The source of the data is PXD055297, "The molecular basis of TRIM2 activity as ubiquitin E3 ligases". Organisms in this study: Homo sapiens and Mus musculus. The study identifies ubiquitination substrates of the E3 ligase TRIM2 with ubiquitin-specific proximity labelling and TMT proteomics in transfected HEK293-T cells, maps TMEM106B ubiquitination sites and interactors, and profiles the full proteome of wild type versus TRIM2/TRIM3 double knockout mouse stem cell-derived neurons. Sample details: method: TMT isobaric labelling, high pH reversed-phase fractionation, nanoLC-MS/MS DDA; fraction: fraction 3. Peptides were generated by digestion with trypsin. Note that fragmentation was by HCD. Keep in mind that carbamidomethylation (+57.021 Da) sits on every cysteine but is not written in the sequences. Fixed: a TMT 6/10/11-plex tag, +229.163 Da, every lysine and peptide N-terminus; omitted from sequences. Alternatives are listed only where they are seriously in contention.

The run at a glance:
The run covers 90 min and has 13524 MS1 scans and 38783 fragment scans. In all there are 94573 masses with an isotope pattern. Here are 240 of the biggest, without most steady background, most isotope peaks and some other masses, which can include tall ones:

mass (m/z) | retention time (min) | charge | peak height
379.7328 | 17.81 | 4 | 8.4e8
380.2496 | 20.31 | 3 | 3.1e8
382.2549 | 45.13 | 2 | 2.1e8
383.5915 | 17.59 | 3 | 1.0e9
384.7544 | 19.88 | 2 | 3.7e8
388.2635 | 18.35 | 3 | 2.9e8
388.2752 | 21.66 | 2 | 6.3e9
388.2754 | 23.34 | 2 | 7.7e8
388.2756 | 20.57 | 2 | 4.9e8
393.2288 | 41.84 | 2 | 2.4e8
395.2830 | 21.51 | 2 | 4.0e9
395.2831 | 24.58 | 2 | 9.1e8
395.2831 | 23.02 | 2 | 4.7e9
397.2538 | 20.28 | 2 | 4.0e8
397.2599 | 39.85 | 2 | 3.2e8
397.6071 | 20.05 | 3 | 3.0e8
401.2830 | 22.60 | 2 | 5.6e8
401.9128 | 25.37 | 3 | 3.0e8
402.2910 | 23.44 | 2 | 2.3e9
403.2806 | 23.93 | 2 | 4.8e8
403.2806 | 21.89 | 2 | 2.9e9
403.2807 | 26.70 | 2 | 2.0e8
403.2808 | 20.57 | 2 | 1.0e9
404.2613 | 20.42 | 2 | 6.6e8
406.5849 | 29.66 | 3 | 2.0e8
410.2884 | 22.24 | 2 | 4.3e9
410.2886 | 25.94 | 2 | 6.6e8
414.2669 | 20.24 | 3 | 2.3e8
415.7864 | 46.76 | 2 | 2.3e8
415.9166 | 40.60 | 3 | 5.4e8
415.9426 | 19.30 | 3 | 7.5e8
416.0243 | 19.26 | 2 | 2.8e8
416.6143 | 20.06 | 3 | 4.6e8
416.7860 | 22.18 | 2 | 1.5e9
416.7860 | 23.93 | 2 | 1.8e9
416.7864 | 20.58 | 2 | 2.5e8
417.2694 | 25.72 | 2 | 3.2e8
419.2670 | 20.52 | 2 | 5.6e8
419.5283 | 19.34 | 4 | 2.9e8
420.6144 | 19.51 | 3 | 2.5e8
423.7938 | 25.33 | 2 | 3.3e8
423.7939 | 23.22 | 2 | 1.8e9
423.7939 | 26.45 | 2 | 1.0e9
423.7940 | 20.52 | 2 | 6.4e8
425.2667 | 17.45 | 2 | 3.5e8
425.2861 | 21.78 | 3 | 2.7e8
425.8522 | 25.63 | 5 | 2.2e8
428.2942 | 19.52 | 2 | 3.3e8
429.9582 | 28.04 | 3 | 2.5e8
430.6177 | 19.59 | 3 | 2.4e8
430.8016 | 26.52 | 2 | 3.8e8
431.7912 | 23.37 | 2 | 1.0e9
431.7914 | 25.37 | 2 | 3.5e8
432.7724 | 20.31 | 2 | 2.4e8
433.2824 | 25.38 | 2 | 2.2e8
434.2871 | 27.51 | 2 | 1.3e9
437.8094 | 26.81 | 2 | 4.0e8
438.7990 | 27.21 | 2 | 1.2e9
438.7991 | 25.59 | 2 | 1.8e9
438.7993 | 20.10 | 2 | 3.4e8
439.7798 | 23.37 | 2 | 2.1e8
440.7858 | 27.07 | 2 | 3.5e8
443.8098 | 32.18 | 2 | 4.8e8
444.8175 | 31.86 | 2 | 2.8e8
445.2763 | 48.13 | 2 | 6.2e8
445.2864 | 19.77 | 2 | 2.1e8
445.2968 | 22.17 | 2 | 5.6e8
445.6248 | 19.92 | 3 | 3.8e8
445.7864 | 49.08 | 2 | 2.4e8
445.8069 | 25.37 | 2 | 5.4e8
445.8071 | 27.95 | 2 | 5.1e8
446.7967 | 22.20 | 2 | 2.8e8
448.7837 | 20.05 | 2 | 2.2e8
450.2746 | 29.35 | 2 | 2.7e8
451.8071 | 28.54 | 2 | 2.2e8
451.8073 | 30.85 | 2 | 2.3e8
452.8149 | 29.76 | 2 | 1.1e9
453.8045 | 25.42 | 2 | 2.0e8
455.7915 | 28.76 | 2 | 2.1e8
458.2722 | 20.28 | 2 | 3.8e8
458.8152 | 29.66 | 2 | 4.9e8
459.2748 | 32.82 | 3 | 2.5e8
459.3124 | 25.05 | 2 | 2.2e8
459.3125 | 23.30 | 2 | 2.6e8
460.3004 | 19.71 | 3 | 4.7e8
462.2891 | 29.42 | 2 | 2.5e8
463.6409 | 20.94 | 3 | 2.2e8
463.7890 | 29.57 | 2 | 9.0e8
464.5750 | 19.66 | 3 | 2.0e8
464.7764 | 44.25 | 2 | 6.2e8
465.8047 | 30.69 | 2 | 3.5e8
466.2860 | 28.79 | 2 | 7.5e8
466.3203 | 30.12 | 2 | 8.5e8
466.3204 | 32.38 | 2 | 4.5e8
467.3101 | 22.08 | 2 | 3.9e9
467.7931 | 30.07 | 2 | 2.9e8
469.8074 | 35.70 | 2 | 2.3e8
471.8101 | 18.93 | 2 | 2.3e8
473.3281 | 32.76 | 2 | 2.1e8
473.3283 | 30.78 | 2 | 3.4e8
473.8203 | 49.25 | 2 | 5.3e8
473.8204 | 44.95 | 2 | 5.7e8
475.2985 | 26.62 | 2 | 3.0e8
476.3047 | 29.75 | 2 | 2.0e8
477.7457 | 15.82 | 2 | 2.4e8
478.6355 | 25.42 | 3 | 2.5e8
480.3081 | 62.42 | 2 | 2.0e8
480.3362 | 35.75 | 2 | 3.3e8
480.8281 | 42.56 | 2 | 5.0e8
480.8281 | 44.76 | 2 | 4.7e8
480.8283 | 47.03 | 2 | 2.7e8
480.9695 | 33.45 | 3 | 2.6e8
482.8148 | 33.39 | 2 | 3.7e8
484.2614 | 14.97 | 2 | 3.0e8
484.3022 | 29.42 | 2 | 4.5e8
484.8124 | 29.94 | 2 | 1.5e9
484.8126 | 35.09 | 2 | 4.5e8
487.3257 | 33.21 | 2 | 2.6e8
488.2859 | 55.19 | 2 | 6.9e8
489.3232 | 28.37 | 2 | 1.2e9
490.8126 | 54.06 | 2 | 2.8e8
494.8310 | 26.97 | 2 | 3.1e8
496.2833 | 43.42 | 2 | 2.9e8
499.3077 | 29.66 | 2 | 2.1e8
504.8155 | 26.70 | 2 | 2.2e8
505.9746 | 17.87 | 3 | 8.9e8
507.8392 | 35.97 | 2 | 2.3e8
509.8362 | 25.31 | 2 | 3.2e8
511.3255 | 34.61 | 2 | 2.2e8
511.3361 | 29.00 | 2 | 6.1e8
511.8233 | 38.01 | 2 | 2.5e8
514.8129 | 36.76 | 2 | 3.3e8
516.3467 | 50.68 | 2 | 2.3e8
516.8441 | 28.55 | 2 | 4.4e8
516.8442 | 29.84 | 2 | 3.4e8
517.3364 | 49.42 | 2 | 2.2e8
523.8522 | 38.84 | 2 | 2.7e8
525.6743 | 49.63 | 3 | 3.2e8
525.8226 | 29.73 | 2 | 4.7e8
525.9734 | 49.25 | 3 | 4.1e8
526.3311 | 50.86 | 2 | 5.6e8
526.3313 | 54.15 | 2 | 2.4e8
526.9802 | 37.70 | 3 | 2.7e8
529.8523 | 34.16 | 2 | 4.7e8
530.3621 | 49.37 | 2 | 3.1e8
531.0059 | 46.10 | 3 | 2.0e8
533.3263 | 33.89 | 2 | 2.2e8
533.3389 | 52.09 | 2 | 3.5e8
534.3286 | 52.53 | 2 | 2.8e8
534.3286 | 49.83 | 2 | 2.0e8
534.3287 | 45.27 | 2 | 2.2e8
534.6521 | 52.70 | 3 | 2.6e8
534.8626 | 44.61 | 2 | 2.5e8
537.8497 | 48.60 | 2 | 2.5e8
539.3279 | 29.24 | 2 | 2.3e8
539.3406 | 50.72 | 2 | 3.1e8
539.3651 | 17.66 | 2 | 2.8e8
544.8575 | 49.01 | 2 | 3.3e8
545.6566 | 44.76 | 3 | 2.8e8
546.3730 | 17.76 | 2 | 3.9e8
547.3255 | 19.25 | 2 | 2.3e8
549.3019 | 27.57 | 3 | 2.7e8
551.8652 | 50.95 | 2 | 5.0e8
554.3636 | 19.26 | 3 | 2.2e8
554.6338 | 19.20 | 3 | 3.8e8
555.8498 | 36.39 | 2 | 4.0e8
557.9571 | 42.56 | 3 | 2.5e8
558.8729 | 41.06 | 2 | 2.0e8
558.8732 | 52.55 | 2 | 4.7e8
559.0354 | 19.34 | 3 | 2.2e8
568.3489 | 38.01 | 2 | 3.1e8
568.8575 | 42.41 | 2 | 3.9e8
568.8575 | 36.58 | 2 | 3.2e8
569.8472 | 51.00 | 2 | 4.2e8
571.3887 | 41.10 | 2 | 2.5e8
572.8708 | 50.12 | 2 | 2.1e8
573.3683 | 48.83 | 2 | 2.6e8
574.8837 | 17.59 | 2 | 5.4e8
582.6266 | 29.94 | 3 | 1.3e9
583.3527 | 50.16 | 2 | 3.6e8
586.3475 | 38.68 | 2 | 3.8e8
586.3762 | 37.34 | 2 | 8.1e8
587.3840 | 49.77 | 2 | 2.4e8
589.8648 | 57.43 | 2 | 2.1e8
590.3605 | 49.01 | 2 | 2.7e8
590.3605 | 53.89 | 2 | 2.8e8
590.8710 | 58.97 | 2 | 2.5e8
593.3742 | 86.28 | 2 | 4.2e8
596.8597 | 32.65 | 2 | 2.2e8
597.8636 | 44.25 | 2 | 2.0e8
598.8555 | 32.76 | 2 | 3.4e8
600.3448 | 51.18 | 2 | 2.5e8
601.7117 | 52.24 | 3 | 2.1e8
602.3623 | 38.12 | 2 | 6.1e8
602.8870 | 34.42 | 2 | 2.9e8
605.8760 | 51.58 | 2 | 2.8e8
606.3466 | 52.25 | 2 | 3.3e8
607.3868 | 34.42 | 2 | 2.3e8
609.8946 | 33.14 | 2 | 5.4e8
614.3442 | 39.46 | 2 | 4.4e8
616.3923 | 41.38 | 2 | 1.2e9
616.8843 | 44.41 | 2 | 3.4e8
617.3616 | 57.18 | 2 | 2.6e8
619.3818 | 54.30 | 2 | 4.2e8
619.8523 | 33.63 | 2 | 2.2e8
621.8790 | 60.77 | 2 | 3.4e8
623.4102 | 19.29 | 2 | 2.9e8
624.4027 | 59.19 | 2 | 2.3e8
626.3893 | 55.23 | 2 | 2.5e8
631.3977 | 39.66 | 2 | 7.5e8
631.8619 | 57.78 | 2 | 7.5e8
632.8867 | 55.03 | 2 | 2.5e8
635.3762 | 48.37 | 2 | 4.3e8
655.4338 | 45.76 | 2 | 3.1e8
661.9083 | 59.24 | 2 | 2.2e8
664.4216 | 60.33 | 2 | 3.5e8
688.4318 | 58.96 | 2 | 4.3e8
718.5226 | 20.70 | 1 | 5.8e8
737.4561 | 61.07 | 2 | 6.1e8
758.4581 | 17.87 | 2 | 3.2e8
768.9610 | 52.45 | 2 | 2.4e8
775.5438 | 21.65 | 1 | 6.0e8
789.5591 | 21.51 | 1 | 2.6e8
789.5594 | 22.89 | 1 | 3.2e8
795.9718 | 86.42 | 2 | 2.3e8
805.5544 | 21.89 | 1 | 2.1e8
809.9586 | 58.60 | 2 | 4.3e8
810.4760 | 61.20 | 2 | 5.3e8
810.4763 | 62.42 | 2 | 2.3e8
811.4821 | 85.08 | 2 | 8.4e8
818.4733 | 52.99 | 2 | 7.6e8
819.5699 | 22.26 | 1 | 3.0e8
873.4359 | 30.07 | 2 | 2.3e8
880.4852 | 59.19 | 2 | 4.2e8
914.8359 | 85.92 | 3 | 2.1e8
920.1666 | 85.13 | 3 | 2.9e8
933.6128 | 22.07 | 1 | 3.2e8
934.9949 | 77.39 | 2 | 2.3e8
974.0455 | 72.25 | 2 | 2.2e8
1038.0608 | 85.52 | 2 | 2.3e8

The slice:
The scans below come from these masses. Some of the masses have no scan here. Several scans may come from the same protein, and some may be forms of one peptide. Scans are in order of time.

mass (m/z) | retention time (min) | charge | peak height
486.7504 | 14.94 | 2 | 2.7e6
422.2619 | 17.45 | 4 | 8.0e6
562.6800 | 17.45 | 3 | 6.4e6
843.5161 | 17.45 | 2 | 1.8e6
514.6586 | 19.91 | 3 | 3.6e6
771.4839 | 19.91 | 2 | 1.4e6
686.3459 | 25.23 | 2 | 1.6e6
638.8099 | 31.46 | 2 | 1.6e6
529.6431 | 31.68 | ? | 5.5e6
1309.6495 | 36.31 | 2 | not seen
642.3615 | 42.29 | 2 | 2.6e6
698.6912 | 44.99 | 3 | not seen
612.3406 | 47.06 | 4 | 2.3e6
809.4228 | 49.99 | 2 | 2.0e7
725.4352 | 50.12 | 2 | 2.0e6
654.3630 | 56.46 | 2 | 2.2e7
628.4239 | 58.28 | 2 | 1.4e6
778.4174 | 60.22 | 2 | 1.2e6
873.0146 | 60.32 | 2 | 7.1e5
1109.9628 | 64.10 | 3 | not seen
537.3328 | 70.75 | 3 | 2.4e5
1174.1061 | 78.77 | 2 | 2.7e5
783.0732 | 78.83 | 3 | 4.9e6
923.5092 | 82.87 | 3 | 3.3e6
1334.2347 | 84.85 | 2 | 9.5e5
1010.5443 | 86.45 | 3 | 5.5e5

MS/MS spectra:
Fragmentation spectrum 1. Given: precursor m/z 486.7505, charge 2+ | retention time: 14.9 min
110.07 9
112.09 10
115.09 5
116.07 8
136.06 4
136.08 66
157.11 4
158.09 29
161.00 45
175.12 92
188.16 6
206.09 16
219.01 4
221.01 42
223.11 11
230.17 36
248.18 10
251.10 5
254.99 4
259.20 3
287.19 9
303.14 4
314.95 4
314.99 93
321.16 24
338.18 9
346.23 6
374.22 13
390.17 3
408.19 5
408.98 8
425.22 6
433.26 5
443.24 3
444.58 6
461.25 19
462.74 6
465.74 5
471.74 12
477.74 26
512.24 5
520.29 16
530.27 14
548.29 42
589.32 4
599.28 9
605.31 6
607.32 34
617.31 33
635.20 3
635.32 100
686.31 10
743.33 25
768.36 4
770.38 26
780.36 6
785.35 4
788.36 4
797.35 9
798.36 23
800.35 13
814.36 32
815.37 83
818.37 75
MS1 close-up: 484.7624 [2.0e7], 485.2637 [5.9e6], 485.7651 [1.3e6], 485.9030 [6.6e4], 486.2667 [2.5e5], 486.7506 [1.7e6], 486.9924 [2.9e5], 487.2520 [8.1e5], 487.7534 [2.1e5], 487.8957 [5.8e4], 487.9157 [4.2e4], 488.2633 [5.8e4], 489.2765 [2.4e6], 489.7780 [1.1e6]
Assigned peaks: 112.09 -> immonium R-17, 136.08 -> immonium Y, 157.11 -> y(1)-18, 158.09 -> y(1)-17, 175.12 -> y(1), 223.11 -> int. SY-28, 230.17 -> whole tag, 251.10 -> int. SY, 259.20 -> a(1), 287.19 -> b(1), 321.16 -> y(2)-17, 338.18 -> y(2), 346.23 -> a(2), 374.22 -> b(2), 408.19 -> y(3)-17, 425.22 -> y(3), 433.26 -> a(3), 443.24 -> b(3)-18, 461.25 -> b(3), 477.74 -> precursor-18^2, 512.24 -> y(4), 520.29 -> a(4), 530.27 -> b(4)-18, 548.29 -> b(4), 599.28 -> y(5), 607.32 -> a(5), 617.31 -> b(5)-18, 635.32 -> b(5), 686.31 -> y(6)
Peptide call: GSSSSYR [almost certain]
From: YLP motif-containing protein 1 (Ylpm1, D3YWX2) (or a close relative)

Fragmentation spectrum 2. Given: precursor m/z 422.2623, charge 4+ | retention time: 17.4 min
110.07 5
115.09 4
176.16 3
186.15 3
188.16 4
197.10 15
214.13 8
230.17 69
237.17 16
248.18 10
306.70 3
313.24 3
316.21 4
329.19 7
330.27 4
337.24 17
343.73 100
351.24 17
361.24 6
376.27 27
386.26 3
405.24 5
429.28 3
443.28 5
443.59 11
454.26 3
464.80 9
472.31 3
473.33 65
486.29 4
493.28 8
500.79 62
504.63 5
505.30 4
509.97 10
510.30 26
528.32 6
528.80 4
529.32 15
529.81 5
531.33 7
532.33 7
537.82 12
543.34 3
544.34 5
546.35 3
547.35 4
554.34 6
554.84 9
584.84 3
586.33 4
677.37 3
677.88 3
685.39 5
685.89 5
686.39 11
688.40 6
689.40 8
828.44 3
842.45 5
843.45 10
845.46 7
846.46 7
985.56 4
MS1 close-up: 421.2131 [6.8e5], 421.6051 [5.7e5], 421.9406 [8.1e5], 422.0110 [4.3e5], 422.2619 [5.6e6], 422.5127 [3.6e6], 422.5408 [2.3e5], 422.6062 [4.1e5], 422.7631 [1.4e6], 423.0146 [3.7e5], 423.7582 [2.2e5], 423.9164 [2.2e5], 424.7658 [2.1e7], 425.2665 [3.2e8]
Assigned peaks: 214.13 -> int. GR, 230.17 -> whole tag, 237.17 -> y(2)^2, 306.70 -> y(3)-17^2, 329.19 -> y(7)^3, 343.73 -> y(4)^2, 351.24 -> b(2)^2, 376.27 -> y(1), 405.24 -> b(7)^3, 443.28 -> b(4)^2, 473.33 -> y(2), 493.28 -> y(7)^2, 500.79 -> b(5)^2, 985.56 -> y(7)
Peptide call: NKPSDGRPK [almost certain]
From: NADH dehydrogenase [ubiquinone] flavoprotein 1, mitochondrial (Ndufv1, Q91YT0)

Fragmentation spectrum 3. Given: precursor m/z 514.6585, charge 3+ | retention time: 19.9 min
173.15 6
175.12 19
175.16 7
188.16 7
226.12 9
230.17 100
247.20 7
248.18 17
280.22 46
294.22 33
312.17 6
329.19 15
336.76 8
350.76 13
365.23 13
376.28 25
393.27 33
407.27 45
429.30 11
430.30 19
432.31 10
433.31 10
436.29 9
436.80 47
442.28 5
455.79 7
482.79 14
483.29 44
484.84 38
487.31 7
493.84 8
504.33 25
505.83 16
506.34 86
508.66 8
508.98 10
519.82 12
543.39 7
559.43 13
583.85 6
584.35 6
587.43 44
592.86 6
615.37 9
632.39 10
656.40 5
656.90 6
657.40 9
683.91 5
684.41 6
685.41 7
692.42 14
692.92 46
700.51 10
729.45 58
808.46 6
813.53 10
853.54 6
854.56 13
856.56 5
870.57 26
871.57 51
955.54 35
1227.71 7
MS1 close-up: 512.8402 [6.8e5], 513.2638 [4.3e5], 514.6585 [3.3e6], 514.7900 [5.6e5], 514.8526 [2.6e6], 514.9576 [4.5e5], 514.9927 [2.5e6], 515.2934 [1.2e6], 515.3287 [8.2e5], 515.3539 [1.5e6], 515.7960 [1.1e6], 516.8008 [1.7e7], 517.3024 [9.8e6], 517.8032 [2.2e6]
Assigned peaks: 230.17 -> whole tag, 294.22 -> b(1)^2, 365.23 -> y(4)^2, 376.28 -> y(1), 407.27 -> b(3)^2, 455.79 -> b(4)^2, 487.31 -> y(2)-17, 504.33 -> y(2), 508.66 -> precursor-18^3, 508.98 -> precursor-17^3, 519.82 -> b(5)^2, 559.43 -> a(1), 583.85 -> b(6)^2, 584.35 -> b(6)^2 13C, 587.43 -> b(1), 615.37 -> y(3)-17, 632.39 -> y(3), 729.45 -> y(4), 813.53 -> b(3), 955.54 -> y(6)
Peptide call: KPEPQQK [almost certain]
From: a variant or close relative of SRSF protein kinase 2 (Srpk2, O54781)

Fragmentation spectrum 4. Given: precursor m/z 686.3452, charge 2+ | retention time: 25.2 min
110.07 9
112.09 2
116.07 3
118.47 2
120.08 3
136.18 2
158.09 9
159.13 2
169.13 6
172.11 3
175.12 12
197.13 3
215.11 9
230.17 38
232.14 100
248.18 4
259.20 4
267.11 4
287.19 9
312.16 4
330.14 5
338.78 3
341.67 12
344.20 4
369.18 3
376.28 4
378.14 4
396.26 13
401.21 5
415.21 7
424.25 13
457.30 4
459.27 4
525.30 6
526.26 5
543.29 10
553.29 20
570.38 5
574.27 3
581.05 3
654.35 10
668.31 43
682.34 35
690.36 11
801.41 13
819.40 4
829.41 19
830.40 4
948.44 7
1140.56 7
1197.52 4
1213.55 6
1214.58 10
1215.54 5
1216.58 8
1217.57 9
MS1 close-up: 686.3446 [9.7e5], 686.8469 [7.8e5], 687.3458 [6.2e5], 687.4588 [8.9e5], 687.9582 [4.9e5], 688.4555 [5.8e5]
Assigned peaks: 110.07 -> immonium H, 112.09 -> immonium R-17, 120.08 -> immonium F, 158.09 -> y(1)-17, 169.13 -> int. PV-28, 175.12 -> y(1), 197.13 -> int. PV, 215.11 -> y(2)-17, 230.17 -> whole tag, 232.14 -> y(2), 259.20 -> a(1), 267.11 -> int. HE, 287.19 -> b(1), 312.16 -> int. PVD, 330.14 -> y(3)-17, 344.20 -> int. FPV, 396.26 -> a(2), 415.21 -> b(5)^2, 424.25 -> b(2), 525.30 -> a(3), 526.26 -> y(5)-17, 543.29 -> y(5), 553.29 -> b(3), 654.35 -> a(4), 682.34 -> b(4), 690.36 -> y(6), 801.41 -> a(5), 819.40 -> y(7), 829.41 -> b(5), 948.44 -> y(8), 1140.56 -> b(8)
Peptide call: GHEEFPVDGR [almost certain]
From: YLP motif-containing protein 1 (Ylpm1, D3YWX2)

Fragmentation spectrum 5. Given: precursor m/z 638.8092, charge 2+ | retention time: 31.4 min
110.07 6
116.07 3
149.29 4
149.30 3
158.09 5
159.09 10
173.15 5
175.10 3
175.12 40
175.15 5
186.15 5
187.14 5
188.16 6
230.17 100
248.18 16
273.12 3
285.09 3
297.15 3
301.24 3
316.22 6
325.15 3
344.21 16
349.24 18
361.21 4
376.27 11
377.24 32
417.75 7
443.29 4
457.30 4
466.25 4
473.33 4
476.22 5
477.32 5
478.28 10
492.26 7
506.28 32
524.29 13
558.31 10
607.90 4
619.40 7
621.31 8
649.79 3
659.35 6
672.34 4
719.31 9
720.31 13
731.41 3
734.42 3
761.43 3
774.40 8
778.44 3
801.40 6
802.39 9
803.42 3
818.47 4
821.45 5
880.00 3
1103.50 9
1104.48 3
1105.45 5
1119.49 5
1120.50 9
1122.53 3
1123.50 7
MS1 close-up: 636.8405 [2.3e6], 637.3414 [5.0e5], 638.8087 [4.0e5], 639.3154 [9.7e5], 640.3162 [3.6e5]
Assigned peaks: 158.09 -> y(1)-17, 159.09 -> immonium W, 175.12 -> y(1), 230.17 -> whole tag, 273.12 -> y(2)-17, 316.22 -> a(1), 344.21 -> b(1), 443.29 -> b(2), 476.22 -> y(3), 558.31 -> b(3), 672.34 -> b(4), 719.31 -> y(5), 801.40 -> b(5)
Peptide call: NVDNEWDR [almost certain]
From: YLP motif-containing protein 1 (Ylpm1, D3YWX2)

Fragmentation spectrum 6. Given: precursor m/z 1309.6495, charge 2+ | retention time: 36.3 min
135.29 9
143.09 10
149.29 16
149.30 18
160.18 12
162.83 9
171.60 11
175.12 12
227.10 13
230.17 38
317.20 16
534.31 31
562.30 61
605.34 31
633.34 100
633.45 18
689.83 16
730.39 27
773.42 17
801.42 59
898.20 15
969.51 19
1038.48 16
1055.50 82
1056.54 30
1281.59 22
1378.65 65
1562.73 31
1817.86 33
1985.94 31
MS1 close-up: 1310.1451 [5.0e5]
Assigned peaks: 175.12 -> y(1), 227.10 -> int. PE, 230.17 -> whole tag, 317.20 -> b(1), 534.31 -> a(4), 562.30 -> b(4), 605.34 -> a(5), 633.34 -> b(5), 689.83 -> y(14)^2, 730.39 -> b(6), 773.42 -> a(7), 801.42 -> b(7), 969.51 -> b(9), 1038.48 -> y(11)-17, 1055.50 -> y(11), 1056.54 -> b(10), 1281.59 -> y(13), 1378.65 -> y(14), 1562.73 -> y(16), 1817.86 -> y(19), 1985.94 -> y(21)
Peptide call: SSGTAPAPASPSPPEPGPGGEAESVR [highly likely]
From: Spastin (Spast, Q9QYY8)

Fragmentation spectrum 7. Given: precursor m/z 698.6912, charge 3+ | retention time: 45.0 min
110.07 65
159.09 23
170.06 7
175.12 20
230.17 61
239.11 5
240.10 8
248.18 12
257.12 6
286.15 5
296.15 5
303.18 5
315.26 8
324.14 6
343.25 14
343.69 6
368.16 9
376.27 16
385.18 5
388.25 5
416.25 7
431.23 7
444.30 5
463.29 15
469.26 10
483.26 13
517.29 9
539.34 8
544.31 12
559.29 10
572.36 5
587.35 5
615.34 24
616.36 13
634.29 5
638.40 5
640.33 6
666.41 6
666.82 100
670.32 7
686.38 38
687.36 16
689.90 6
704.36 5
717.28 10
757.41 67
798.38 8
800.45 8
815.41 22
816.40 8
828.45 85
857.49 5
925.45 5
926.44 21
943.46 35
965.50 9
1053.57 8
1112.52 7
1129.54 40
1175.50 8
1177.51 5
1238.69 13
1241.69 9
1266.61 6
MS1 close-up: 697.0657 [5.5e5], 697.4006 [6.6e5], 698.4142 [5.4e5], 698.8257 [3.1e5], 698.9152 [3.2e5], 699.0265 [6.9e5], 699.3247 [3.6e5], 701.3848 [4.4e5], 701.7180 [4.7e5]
Assigned peaks: 110.07 -> immonium H, 159.09 -> immonium W, 175.12 -> y(1), 230.17 -> whole tag, 257.12 -> int. QQ, 286.15 -> y(2)-17, 296.15 -> int. HW-28, 303.18 -> y(2), 324.14 -> int. HW, 385.18 -> int. QQQ, 388.25 -> a(1), 416.25 -> b(1), 431.23 -> y(3), 483.26 -> b(7)^2, 544.31 -> b(2), 559.29 -> y(4), 587.35 -> a(3), 615.34 -> b(3), 640.33 -> b(9)^2, 670.32 -> y(5)-17, 686.38 -> b(4), 687.36 -> y(5), 704.36 -> b(10)^2, 757.41 -> b(5), 798.38 -> y(6)-17, 800.45 -> a(6), 815.41 -> y(6), 828.45 -> b(6), 926.44 -> y(7)-17, 943.46 -> y(7), 965.50 -> b(7), 1112.52 -> y(8)-17, 1129.54 -> y(8), 1266.61 -> y(9)
Peptide call: WQAAAAHWQQQQQQR [almost certain]
From: YLP motif-containing protein 1 (Ylpm1, D3YWX2)

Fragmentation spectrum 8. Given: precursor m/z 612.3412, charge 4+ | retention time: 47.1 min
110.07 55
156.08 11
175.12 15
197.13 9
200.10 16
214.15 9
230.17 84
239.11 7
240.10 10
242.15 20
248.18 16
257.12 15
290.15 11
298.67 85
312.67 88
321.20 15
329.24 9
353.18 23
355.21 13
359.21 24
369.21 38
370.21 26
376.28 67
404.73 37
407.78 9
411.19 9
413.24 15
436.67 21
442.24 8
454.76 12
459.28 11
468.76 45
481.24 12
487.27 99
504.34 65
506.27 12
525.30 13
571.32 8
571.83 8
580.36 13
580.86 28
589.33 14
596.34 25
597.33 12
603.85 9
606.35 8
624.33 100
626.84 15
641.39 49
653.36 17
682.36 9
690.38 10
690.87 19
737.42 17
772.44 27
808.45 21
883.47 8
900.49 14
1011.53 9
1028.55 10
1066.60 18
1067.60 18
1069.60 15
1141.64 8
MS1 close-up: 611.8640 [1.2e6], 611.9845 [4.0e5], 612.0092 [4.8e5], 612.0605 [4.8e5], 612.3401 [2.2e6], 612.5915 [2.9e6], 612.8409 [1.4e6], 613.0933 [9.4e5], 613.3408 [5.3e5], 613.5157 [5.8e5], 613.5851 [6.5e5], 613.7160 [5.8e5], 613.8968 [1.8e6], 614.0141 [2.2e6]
Assigned peaks: 110.07 -> immonium H, 200.10 -> int. AQ, 214.15 -> int. QL-28, 230.17 -> whole tag, 242.15 -> int. QL, 257.12 -> int. QQ, 312.67 -> b(3)^2, 321.20 -> y(3)^2, 359.21 -> b(1), 369.21 -> b(4)^2, 370.21 -> int. QLQ, 376.28 -> y(1), 404.73 -> b(5)^2, 442.24 -> y(5)-17^2, 459.28 -> a(2), 468.76 -> b(6)^2, 487.27 -> b(2), 504.34 -> y(2), 506.27 -> y(6)-17^2, 525.30 -> b(7)^2, 571.32 -> y(7)^2, 571.83 -> y(7)^2 13C, 589.33 -> b(8)^2, 596.34 -> a(3), 624.33 -> b(3), 626.84 -> y(8)-17^2, 641.39 -> y(3), 653.36 -> b(9)^2, 690.87 -> y(9)-17^2, 737.42 -> b(4), 772.44 -> y(4), 808.45 -> b(5), 883.47 -> y(5)-17, 900.49 -> y(5), 1011.53 -> y(6)-17, 1028.55 -> y(6), 1141.64 -> y(7)
Peptide call: EQHLAQLQQLQQMHQK [almost certain]
From: YLP motif-containing protein 1 (Ylpm1, D3YWX2)

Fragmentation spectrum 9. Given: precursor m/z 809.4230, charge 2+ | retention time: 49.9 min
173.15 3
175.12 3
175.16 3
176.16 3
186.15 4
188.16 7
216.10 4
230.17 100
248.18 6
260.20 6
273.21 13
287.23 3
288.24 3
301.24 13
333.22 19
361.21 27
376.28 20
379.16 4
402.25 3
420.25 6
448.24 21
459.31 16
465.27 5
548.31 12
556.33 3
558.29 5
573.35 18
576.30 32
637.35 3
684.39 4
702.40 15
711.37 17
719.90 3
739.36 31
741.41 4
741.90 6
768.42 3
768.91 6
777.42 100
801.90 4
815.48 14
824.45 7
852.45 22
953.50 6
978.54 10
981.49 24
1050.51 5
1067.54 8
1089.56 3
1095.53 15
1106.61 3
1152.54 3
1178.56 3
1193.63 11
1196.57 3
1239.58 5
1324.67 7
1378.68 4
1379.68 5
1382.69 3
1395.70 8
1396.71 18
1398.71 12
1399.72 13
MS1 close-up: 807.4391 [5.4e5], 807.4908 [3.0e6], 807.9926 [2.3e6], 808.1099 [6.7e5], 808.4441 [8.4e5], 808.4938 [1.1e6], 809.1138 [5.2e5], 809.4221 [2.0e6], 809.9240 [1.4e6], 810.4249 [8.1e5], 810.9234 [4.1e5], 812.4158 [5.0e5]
Assigned peaks: 230.17 -> whole tag, 333.22 -> a(1), 361.21 -> b(1), 376.28 -> y(1), 379.16 -> int. SQY, 420.25 -> a(2), 448.24 -> b(2), 459.31 -> y(2)-64, 548.31 -> a(3), 558.29 -> b(3)-18, 573.35 -> y(3)-64, 576.30 -> b(3), 637.35 -> y(3), 702.40 -> y(4)-64, 711.37 -> a(4), 739.36 -> b(4), 777.42 -> precursor-64^2, 815.48 -> y(5)-64, 824.45 -> a(5), 852.45 -> b(5), 953.50 -> a(6), 978.54 -> y(6)-64, 981.49 -> b(6), 1067.54 -> a(7), 1095.53 -> b(7), 1178.56 -> b(8)-64, 1193.63 -> y(8)-64
Peptide call: MSQYLENM(+15.99)K [almost certain]
From: NADH-cytochrome b5 reductase 3 (Cyb5r3, Q9DCN2)

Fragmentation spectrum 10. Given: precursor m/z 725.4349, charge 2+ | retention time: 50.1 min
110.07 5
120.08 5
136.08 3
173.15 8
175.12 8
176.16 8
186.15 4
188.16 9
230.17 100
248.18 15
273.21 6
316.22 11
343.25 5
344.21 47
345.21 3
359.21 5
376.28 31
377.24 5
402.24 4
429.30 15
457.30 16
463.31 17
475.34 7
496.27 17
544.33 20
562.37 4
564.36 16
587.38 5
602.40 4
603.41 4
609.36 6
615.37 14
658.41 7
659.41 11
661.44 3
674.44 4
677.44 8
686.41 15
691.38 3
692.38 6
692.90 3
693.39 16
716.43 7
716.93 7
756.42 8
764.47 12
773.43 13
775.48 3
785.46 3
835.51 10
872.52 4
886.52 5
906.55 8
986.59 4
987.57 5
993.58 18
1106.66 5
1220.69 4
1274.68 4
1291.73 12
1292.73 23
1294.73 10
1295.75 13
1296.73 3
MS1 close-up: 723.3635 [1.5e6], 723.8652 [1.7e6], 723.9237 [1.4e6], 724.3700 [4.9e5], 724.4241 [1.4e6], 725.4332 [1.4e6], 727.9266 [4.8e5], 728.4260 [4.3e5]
Assigned peaks: 230.17 -> whole tag, 316.22 -> a(1), 344.21 -> b(1), 376.28 -> y(1), 429.30 -> a(2), 457.30 -> b(2), 463.31 -> y(2), 544.33 -> b(3), 564.36 -> y(3), 615.37 -> b(4), 658.41 -> a(5), 677.44 -> y(4), 686.41 -> b(5), 716.43 -> precursor-18^2, 716.93 -> precursor-17^2, 764.47 -> y(5), 773.43 -> b(6), 835.51 -> y(6), 886.52 -> b(7), 906.55 -> y(7), 987.57 -> b(8), 993.58 -> y(8), 1106.66 -> y(9)
Peptide call: NISAASLTSK [almost certain]
From: Spastin (Spast, Q9QYY8)

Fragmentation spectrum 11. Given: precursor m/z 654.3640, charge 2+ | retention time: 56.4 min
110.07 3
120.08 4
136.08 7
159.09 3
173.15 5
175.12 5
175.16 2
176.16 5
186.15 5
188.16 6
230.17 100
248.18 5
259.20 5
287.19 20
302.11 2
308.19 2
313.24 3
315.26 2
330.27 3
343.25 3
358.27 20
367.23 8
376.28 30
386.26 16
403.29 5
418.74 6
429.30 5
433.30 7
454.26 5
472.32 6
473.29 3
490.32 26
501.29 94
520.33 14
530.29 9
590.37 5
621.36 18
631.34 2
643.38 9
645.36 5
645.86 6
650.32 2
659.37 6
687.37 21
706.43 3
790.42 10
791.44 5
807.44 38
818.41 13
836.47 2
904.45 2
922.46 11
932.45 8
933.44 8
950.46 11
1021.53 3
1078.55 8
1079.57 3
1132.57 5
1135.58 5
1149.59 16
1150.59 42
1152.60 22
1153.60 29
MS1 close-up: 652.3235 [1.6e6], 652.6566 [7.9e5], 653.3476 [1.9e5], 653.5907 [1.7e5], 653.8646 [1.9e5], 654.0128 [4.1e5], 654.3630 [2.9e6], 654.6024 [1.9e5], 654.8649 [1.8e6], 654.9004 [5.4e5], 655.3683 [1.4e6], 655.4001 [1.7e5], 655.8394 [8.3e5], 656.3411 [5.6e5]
Assigned peaks: 159.09 -> immonium W, 230.17 -> whole tag, 259.20 -> a(1), 287.19 -> b(1), 302.11 -> int. DW, 358.27 -> a(2), 376.28 -> y(1), 386.26 -> b(2), 473.29 -> a(3), 490.32 -> y(2), 501.29 -> b(3), 621.36 -> y(3), 645.36 -> precursor-18^2, 645.86 -> precursor-17^2, 659.37 -> a(4), 687.37 -> b(4), 807.44 -> y(4), 818.41 -> b(5), 904.45 -> y(5)-18, 922.46 -> y(5), 932.45 -> b(6), 1021.53 -> y(6)
Peptide call: GVDWMNK [almost certain]
From: NADH dehydrogenase [ubiquinone] flavoprotein 1, mitochondrial (Ndufv1, Q91YT0)

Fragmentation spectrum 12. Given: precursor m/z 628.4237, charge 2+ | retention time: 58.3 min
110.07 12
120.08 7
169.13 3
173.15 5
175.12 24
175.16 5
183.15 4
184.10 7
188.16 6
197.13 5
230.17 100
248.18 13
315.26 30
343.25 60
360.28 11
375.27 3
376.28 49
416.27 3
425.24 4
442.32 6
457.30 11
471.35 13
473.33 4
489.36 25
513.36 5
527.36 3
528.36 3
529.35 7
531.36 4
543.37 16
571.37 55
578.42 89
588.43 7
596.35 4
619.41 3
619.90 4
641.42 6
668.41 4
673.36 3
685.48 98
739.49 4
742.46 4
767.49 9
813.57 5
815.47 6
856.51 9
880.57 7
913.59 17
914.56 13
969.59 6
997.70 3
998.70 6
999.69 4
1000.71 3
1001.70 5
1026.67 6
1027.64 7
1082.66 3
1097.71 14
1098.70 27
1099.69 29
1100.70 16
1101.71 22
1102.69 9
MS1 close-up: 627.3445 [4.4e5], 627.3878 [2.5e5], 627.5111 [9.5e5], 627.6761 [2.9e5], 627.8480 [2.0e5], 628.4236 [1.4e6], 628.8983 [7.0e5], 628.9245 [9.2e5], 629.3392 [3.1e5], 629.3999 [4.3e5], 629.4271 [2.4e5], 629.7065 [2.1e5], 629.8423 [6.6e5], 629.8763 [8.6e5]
Assigned peaks: 169.13 -> int. VP-28, 197.13 -> int. VP, 230.17 -> whole tag, 315.26 -> a(1), 343.25 -> b(1), 376.28 -> y(1), 425.24 -> int. EVPV, 457.30 -> y(6)^2, 471.35 -> y(2)-18, 489.36 -> y(2), 543.37 -> a(3), 571.37 -> b(3), 588.43 -> y(3), 619.41 -> precursor-18^2, 668.41 -> b(4), 685.48 -> y(4), 739.49 -> a(5), 767.49 -> b(5), 880.57 -> b(6), 913.59 -> y(6)
Peptide call: IEVPVLK [more likely than not]
From: Protein Spindly (Spdl1, Q923A2), if the peptide is right

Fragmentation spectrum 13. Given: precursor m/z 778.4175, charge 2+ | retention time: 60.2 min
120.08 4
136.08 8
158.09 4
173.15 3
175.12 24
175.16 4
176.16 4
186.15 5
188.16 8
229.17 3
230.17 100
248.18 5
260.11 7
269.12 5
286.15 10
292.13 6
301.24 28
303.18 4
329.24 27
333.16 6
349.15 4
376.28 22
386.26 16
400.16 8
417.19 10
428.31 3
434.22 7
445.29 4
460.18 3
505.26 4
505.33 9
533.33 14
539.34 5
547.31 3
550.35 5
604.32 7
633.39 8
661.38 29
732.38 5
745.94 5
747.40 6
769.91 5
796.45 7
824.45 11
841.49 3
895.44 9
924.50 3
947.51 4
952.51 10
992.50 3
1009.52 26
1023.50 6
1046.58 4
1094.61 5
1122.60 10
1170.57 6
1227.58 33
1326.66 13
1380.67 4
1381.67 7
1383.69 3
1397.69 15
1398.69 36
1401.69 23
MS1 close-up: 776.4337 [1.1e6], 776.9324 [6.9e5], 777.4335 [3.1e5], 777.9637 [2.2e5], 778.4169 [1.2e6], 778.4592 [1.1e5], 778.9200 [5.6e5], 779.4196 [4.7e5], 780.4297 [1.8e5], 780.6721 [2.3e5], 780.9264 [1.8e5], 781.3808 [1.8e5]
Assigned peaks: 120.08 -> immonium F, 136.08 -> immonium Y, 158.09 -> y(1)-17, 175.12 -> y(1), 230.17 -> whole tag, 260.11 -> int. MQ, 286.15 -> y(2)-17, 292.13 -> int. QY, 301.24 -> a(1), 303.18 -> y(2), 329.24 -> b(1), 333.16 -> int. GFQ, 349.15 -> int. YQG, 386.26 -> b(2), 417.19 -> y(3)-17, 434.22 -> y(3), 505.33 -> a(3), 533.33 -> b(3), 547.31 -> y(4), 604.32 -> y(5), 633.39 -> a(4), 661.38 -> b(4), 732.38 -> y(6), 769.91 -> precursor-17^2, 796.45 -> a(5), 824.45 -> b(5), 895.44 -> y(7), 924.50 -> a(6), 952.51 -> b(6), 992.50 -> b(7)-17, 1009.52 -> b(7), 1023.50 -> y(8), 1094.61 -> a(8), 1122.60 -> b(8), 1170.57 -> y(9), 1227.58 -> y(10)
Peptide call: VGFQYQGIMQR [almost certain]
From: YLP motif-containing protein 1 (Ylpm1, D3YWX2)

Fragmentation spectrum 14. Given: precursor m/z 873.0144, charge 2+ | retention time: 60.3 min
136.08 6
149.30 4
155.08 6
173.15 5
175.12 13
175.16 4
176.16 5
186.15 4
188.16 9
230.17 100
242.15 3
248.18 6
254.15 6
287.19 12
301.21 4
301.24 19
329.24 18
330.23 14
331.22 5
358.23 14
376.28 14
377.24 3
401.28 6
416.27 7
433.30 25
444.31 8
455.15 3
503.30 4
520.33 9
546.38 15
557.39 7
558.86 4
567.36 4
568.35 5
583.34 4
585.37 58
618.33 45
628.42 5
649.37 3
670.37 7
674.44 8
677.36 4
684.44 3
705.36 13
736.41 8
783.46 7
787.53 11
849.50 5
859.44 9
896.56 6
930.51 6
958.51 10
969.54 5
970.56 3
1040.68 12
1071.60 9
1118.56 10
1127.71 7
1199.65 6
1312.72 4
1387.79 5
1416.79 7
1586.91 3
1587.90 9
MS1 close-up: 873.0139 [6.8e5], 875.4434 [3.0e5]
Assigned peaks: 230.17 -> whole tag, 254.15 -> int. PGV, 301.24 -> a(1), 329.24 -> b(1), 376.28 -> y(1), 416.27 -> b(2), 433.30 -> y(2), 503.30 -> b(3), 546.38 -> y(3), 618.33 -> b(4), 674.44 -> y(4), 705.36 -> b(5), 787.53 -> y(5), 859.44 -> b(7), 930.51 -> a(8), 958.51 -> b(8), 1040.68 -> y(8), 1071.60 -> b(9), 1127.71 -> y(9), 1199.65 -> b(10), 1416.79 -> y(12)
Peptide call: VSSDSPGVLQLGK [almost certain]
From: Golgin-45 (Blzf1, Q8R2X8)

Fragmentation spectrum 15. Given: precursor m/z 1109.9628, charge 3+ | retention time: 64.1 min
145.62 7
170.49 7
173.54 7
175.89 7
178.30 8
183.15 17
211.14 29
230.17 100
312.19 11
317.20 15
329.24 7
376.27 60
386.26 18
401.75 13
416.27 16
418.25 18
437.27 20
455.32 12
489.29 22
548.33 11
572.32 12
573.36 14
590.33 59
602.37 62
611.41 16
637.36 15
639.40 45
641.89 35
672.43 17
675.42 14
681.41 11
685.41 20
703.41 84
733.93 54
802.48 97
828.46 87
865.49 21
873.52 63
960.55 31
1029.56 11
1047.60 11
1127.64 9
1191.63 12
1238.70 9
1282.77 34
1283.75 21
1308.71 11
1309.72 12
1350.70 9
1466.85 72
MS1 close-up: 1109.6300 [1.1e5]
Assigned peaks: 183.15 -> int. PL-28, 211.14 -> int. PL, 230.17 -> whole tag, 312.19 -> int. TPL, 317.20 -> b(1), 376.27 -> y(1), 418.25 -> b(2), 455.32 -> int. PK, 489.29 -> b(3), 572.32 -> b(4)-18, 590.33 -> b(4), 602.37 -> y(3), 639.40 -> int. PSPK, 641.89 -> y(7)^2, 675.42 -> a(5), 681.41 -> int. PKPE, 685.41 -> y(8)^2, 703.41 -> b(5), 733.93 -> y(9)^2, 802.48 -> b(6), 828.46 -> y(5), 865.49 -> int. PSPKPE, 873.52 -> b(7), 960.55 -> b(8), 1029.56 -> b(9)-18, 1047.60 -> b(9), 1191.63 -> b(11), 1282.77 -> y(7), 1466.85 -> y(9)
Peptide call: STATLVASSGSGTSTPLIPSPKPEPEK isolated at M+1 [almost certain]
From: Zinc finger homeobox protein 4 (Zfhx4, Q9JJN2)

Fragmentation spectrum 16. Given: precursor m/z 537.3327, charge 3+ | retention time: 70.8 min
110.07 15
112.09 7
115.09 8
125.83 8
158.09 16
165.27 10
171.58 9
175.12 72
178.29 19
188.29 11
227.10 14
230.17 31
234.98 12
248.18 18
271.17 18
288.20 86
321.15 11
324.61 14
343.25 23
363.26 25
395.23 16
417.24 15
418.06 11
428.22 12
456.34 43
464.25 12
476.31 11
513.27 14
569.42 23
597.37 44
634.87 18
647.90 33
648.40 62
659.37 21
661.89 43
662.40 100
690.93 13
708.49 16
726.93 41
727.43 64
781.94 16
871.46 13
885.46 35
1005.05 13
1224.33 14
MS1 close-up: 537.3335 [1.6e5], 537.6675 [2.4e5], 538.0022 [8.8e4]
Assigned peaks: 112.09 -> immonium R-17, 158.09 -> y(1)-17, 175.12 -> y(1), 227.10 -> int. PE, 230.17 -> whole tag, 271.17 -> y(2)-17, 288.20 -> y(2), 343.25 -> b(1), 363.26 -> b(4)^2, 417.24 -> y(3), 456.34 -> b(2), 476.31 -> b(6)^2, 569.42 -> b(3), 597.37 -> b(8)^2, 659.37 -> y(5), 661.89 -> b(9)^2, 708.49 -> b(4)-17, 885.46 -> y(7)
Peptide call: ILLRPELEELR [almost certain]
From: NADH-cytochrome b5 reductase 3 (Cyb5r3, Q9DCN2)

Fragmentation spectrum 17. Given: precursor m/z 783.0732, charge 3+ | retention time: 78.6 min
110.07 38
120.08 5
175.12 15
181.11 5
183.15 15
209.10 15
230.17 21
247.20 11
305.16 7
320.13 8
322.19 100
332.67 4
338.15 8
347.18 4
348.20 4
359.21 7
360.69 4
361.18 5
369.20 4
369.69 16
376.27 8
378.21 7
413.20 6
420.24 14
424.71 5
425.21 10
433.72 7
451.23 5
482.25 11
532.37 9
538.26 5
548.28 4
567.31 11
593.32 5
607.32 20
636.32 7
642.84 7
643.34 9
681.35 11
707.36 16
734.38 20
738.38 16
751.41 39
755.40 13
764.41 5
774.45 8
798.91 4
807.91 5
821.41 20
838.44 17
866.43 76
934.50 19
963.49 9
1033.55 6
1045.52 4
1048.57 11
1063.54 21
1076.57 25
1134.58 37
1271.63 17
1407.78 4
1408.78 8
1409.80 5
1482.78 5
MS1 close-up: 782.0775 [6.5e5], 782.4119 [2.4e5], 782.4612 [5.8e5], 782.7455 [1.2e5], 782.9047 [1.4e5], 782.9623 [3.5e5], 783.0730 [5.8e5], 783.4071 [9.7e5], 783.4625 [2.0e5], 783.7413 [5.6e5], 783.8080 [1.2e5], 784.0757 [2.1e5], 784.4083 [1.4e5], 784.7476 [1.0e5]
Assigned peaks: 110.07 -> immonium H, 120.08 -> immonium F, 175.12 -> y(1), 181.11 -> int. HA-28, 209.10 -> int. HA, 230.17 -> whole tag, 305.16 -> y(2)-17, 320.13 -> int. HAE-18, 322.19 -> y(2), 338.15 -> int. HAE, 348.20 -> int. PIH, 413.20 -> int. PVTD, 420.24 -> b(1), 451.23 -> int. IHAE, 538.26 -> y(4), 548.28 -> int. PIHAE, 567.31 -> b(2), 607.32 -> b(8)^2, 636.32 -> y(11)^2, 642.84 -> b(9)^2, 643.34 -> b(9)^2 13C, 681.35 -> b(3), 707.36 -> b(10)^2, 734.38 -> y(6), 738.38 -> b(4), 821.41 -> y(7), 838.44 -> a(5), 866.43 -> b(5), 934.50 -> y(8), 963.49 -> b(6), 1045.52 -> y(9)-18, 1048.57 -> a(7), 1063.54 -> y(9), 1076.57 -> b(7), 1134.58 -> y(10), 1271.63 -> y(11)
Peptide call: W(+3.99)FNGQPIHAELSPVTDFR [highly likely]
From: Splicing factor U2AF 35 kDa subunit (U2af1, Q9D883)

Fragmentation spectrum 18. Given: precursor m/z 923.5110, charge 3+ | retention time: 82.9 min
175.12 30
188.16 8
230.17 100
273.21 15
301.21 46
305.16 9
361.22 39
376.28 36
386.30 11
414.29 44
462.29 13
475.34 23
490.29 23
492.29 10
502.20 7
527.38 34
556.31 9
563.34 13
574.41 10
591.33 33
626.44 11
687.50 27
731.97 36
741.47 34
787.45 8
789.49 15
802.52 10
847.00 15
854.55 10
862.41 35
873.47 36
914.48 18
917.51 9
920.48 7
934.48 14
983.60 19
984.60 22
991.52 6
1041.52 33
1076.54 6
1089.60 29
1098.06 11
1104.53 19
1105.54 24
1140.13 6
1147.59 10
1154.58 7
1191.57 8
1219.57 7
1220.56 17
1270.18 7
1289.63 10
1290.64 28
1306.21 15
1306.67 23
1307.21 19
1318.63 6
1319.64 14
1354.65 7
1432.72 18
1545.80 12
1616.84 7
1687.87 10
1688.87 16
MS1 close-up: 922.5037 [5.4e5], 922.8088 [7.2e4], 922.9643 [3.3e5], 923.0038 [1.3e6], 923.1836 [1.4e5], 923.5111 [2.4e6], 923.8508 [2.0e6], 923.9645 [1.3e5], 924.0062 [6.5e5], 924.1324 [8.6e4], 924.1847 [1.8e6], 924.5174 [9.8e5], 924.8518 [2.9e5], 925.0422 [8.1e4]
Assigned peaks: 230.17 -> whole tag, 376.28 -> y(1), 462.29 -> a(2), 475.34 -> y(2), 490.29 -> b(2), 563.34 -> a(3), 574.41 -> y(3), 591.33 -> b(3), 687.50 -> y(4), 731.97 -> y(9)^2, 787.45 -> b(5), 789.49 -> y(10)^2, 802.52 -> y(5), 847.00 -> y(11)^2, 917.51 -> precursor-18^3, 934.48 -> b(13)^2, 1041.52 -> b(15)^2, 1076.54 -> b(8), 1089.60 -> y(16)^2, 1098.06 -> b(16)^2, 1140.13 -> y(17)^2, 1147.59 -> b(17)^2, 1191.57 -> b(9)
Peptide call: PYTPVSSDDDKGFVDLVVK [highly likely]
From: NADH-cytochrome b5 reductase 3 (Cyb5r3, Q9DCN2)

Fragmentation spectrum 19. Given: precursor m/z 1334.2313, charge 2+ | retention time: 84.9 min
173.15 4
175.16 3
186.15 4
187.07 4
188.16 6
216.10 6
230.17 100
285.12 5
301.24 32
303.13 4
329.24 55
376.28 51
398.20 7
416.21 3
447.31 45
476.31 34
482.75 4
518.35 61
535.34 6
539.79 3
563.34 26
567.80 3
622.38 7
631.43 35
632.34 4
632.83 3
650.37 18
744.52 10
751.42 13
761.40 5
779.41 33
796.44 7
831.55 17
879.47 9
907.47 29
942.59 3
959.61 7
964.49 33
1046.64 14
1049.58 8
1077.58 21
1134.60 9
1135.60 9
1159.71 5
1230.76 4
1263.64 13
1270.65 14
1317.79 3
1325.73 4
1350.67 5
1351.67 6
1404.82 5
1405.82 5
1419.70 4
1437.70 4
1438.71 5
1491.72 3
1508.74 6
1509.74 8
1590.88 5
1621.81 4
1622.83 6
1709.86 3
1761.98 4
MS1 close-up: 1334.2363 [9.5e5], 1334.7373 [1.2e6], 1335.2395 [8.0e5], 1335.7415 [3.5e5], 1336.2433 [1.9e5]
Assigned peaks: 187.07 -> int. GE, 216.10 -> int. SQ, 230.17 -> whole tag, 285.12 -> int. SQS-18, 301.24 -> a(1), 303.13 -> int. SQS, 329.24 -> b(1), 376.28 -> y(1), 416.21 -> int. LSQS, 447.31 -> y(2), 476.31 -> b(2), 518.35 -> y(3), 535.34 -> a(3), 563.34 -> b(3), 622.38 -> a(4), 631.43 -> y(4), 650.37 -> b(4), 744.52 -> y(5), 751.42 -> a(5), 761.40 -> b(5)-18, 779.41 -> b(5), 831.55 -> y(6), 879.47 -> a(6), 907.47 -> b(6), 959.61 -> y(7), 964.49 -> b(7), 1046.64 -> y(8), 1049.58 -> a(8), 1077.58 -> b(8), 1134.60 -> b(9), 1135.60 -> b(9) 13C, 1159.71 -> y(9), 1230.76 -> y(10), 1263.64 -> b(10), 1317.79 -> y(11), 1325.73 -> precursor-17^2, 1350.67 -> b(11), 1351.67 -> b(11) 13C, 1404.82 -> y(12), 1405.82 -> y(12) 13C, 1419.70 -> b(12)-18, 1437.70 -> b(12), 1438.71 -> b(12) 13C, 1491.72 -> b(13)-17, 1508.74 -> b(13), 1509.74 -> b(13) 13C, 1590.88 -> y(14), 1621.81 -> b(14), 1622.83 -> b(14) 13C
Peptide call: VFSSEQGLGESSALSQSIIAAK [almost certain]
From: YLP motif-containing protein 1 (Ylpm1, D3YWX2)

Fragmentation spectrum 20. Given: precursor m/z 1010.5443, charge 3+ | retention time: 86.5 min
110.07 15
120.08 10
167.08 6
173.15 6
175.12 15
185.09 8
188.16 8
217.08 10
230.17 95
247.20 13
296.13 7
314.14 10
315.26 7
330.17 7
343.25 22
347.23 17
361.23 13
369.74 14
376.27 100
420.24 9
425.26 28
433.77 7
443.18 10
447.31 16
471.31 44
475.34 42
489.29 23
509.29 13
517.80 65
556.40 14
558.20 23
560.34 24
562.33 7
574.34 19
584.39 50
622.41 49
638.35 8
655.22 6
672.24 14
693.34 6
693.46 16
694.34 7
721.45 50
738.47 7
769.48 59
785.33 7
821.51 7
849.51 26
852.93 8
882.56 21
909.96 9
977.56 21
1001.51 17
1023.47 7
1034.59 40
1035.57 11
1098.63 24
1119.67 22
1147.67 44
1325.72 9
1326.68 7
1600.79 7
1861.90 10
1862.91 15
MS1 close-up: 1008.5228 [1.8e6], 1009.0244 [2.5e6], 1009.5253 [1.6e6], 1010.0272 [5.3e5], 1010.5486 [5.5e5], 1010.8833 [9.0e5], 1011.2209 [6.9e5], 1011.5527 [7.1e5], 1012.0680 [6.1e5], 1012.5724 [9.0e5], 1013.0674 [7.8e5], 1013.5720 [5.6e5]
Assigned peaks: 110.07 -> immonium H, 120.08 -> immonium F, 167.08 -> int. PS-18, 185.09 -> int. PS, 217.08 -> int. SE, 230.17 -> whole tag, 315.26 -> a(1), 330.17 -> int. LSE, 343.25 -> b(1), 361.23 -> b(4)^2, 376.27 -> y(1), 425.26 -> b(5)^2, 443.18 -> int. PSEE, 471.31 -> b(2), 475.34 -> y(2), 489.29 -> b(6)^2, 509.29 -> b(7)-17^2, 517.80 -> b(7)^2, 556.40 -> a(3), 558.20 -> int. PSEED, 574.34 -> b(8)^2, 584.39 -> b(3), 622.41 -> y(3), 672.24 -> int. PSEEDN, 693.46 -> a(4), 721.45 -> b(4), 769.48 -> y(4), 821.51 -> a(5), 849.51 -> b(5), 852.93 -> b(13)^2, 882.56 -> y(5), 909.96 -> b(14)^2, 977.56 -> b(6), 1001.51 -> b(16)-17^2, 1034.59 -> b(7), 1098.63 -> y(7), 1147.67 -> b(8)
Peptide call: LQLHQQGLPSEEDNLSEIFFVK [highly likely]
From: Zinc finger homeobox protein 4 (Zfhx4, Q9JJN2)

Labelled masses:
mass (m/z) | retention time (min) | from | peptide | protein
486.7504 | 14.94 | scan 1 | GSSSSYR | Ylpm1 (or a close relative)
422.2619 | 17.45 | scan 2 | NKPSDGRPK | Ndufv1
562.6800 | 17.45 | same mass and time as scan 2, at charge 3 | NKPSDGRPK | Ndufv1
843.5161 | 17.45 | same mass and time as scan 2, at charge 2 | NKPSDGRPK | Ndufv1
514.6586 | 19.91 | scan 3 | KPEPQQK | a variant or close relative of Srpk2
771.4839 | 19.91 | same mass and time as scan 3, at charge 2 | KPEPQQK | a variant or close relative of Srpk2
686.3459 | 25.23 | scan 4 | GHEEFPVDGR | Ylpm1
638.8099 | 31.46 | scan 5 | NVDNEWDR | Ylpm1
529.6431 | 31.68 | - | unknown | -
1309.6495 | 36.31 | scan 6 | SSGTAPAPASPSPPEPGPGGEAESVR | Spast
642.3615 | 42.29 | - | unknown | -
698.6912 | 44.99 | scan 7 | WQAAAAHWQQQQQQR | Ylpm1
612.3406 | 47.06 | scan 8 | EQHLAQLQQLQQMHQK | Ylpm1
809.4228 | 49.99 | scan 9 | MSQYLENM(+15.99)K | Cyb5r3
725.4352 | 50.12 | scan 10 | NISAASLTSK | Spast
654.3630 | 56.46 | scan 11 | GVDWMNK | Ndufv1
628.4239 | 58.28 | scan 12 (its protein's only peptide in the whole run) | IEVPVLK (uncertain) | Spdl1, if the peptide is right (rests on one peptide)
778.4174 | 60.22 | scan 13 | VGFQYQGIMQR | Ylpm1
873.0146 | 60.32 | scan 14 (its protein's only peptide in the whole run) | VSSDSPGVLQLGK | Blzf1 (rests on one peptide)
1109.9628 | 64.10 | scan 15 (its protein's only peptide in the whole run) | STATLVASSGSGTSTPLIPSPKPEPEK isolated at M+1 | Zfhx4 (rests on one peptide)
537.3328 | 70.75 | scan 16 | ILLRPELEELR | Cyb5r3
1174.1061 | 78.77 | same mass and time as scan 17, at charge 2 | W(+3.99)FNGQPIHAELSPVTDFR | U2af1
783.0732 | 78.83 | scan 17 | W(+3.99)FNGQPIHAELSPVTDFR | U2af1
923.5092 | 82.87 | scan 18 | PYTPVSSDDDKGFVDLVVK | Cyb5r3
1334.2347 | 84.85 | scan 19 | VFSSEQGLGESSALSQSIIAAK | Ylpm1
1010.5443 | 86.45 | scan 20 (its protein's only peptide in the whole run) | LQLHQQGLPSEEDNLSEIFFVK | Zfhx4 (rests on one peptide)

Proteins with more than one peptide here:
- Scans 1, 4, 5, 7, 8, 13 and 19: 7 peptides of YLP motif-containing protein 1 (Ylpm1, D3YWX2). These scans cover residues 56-71, 394-419, 709-730, 1011-1017, 1195-1204 and 1298-1305 of its 2139 residues. 1 of the peptides could also come from a close relative.
- Scans 2 and 11: 2 peptides of NADH dehydrogenase [ubiquinone] flavoprotein 1, mitochondrial (Ndufv1, Q91YT0). These scans cover residues 103-111 and 388-394 of its 464 residues.
- Scans 6 and 10: 2 peptides of Spastin (Spast, Q9QYY8). These scans cover residues 90-115 and 403-412 of its 614 residues.
- Scans 9, 16 and 18: 3 peptides of NADH-cytochrome b5 reductase 3 (Cyb5r3, Q9DCN2). These scans cover residues 93-111, 127-135 and 216-226 of its 301 residues.
- Scans 15 and 20: 2 peptides of Zinc finger homeobox protein 4 (Zfhx4, Q9JJN2). These scans cover residues 1052-1073 and 2315-2341 of its 3550 residues.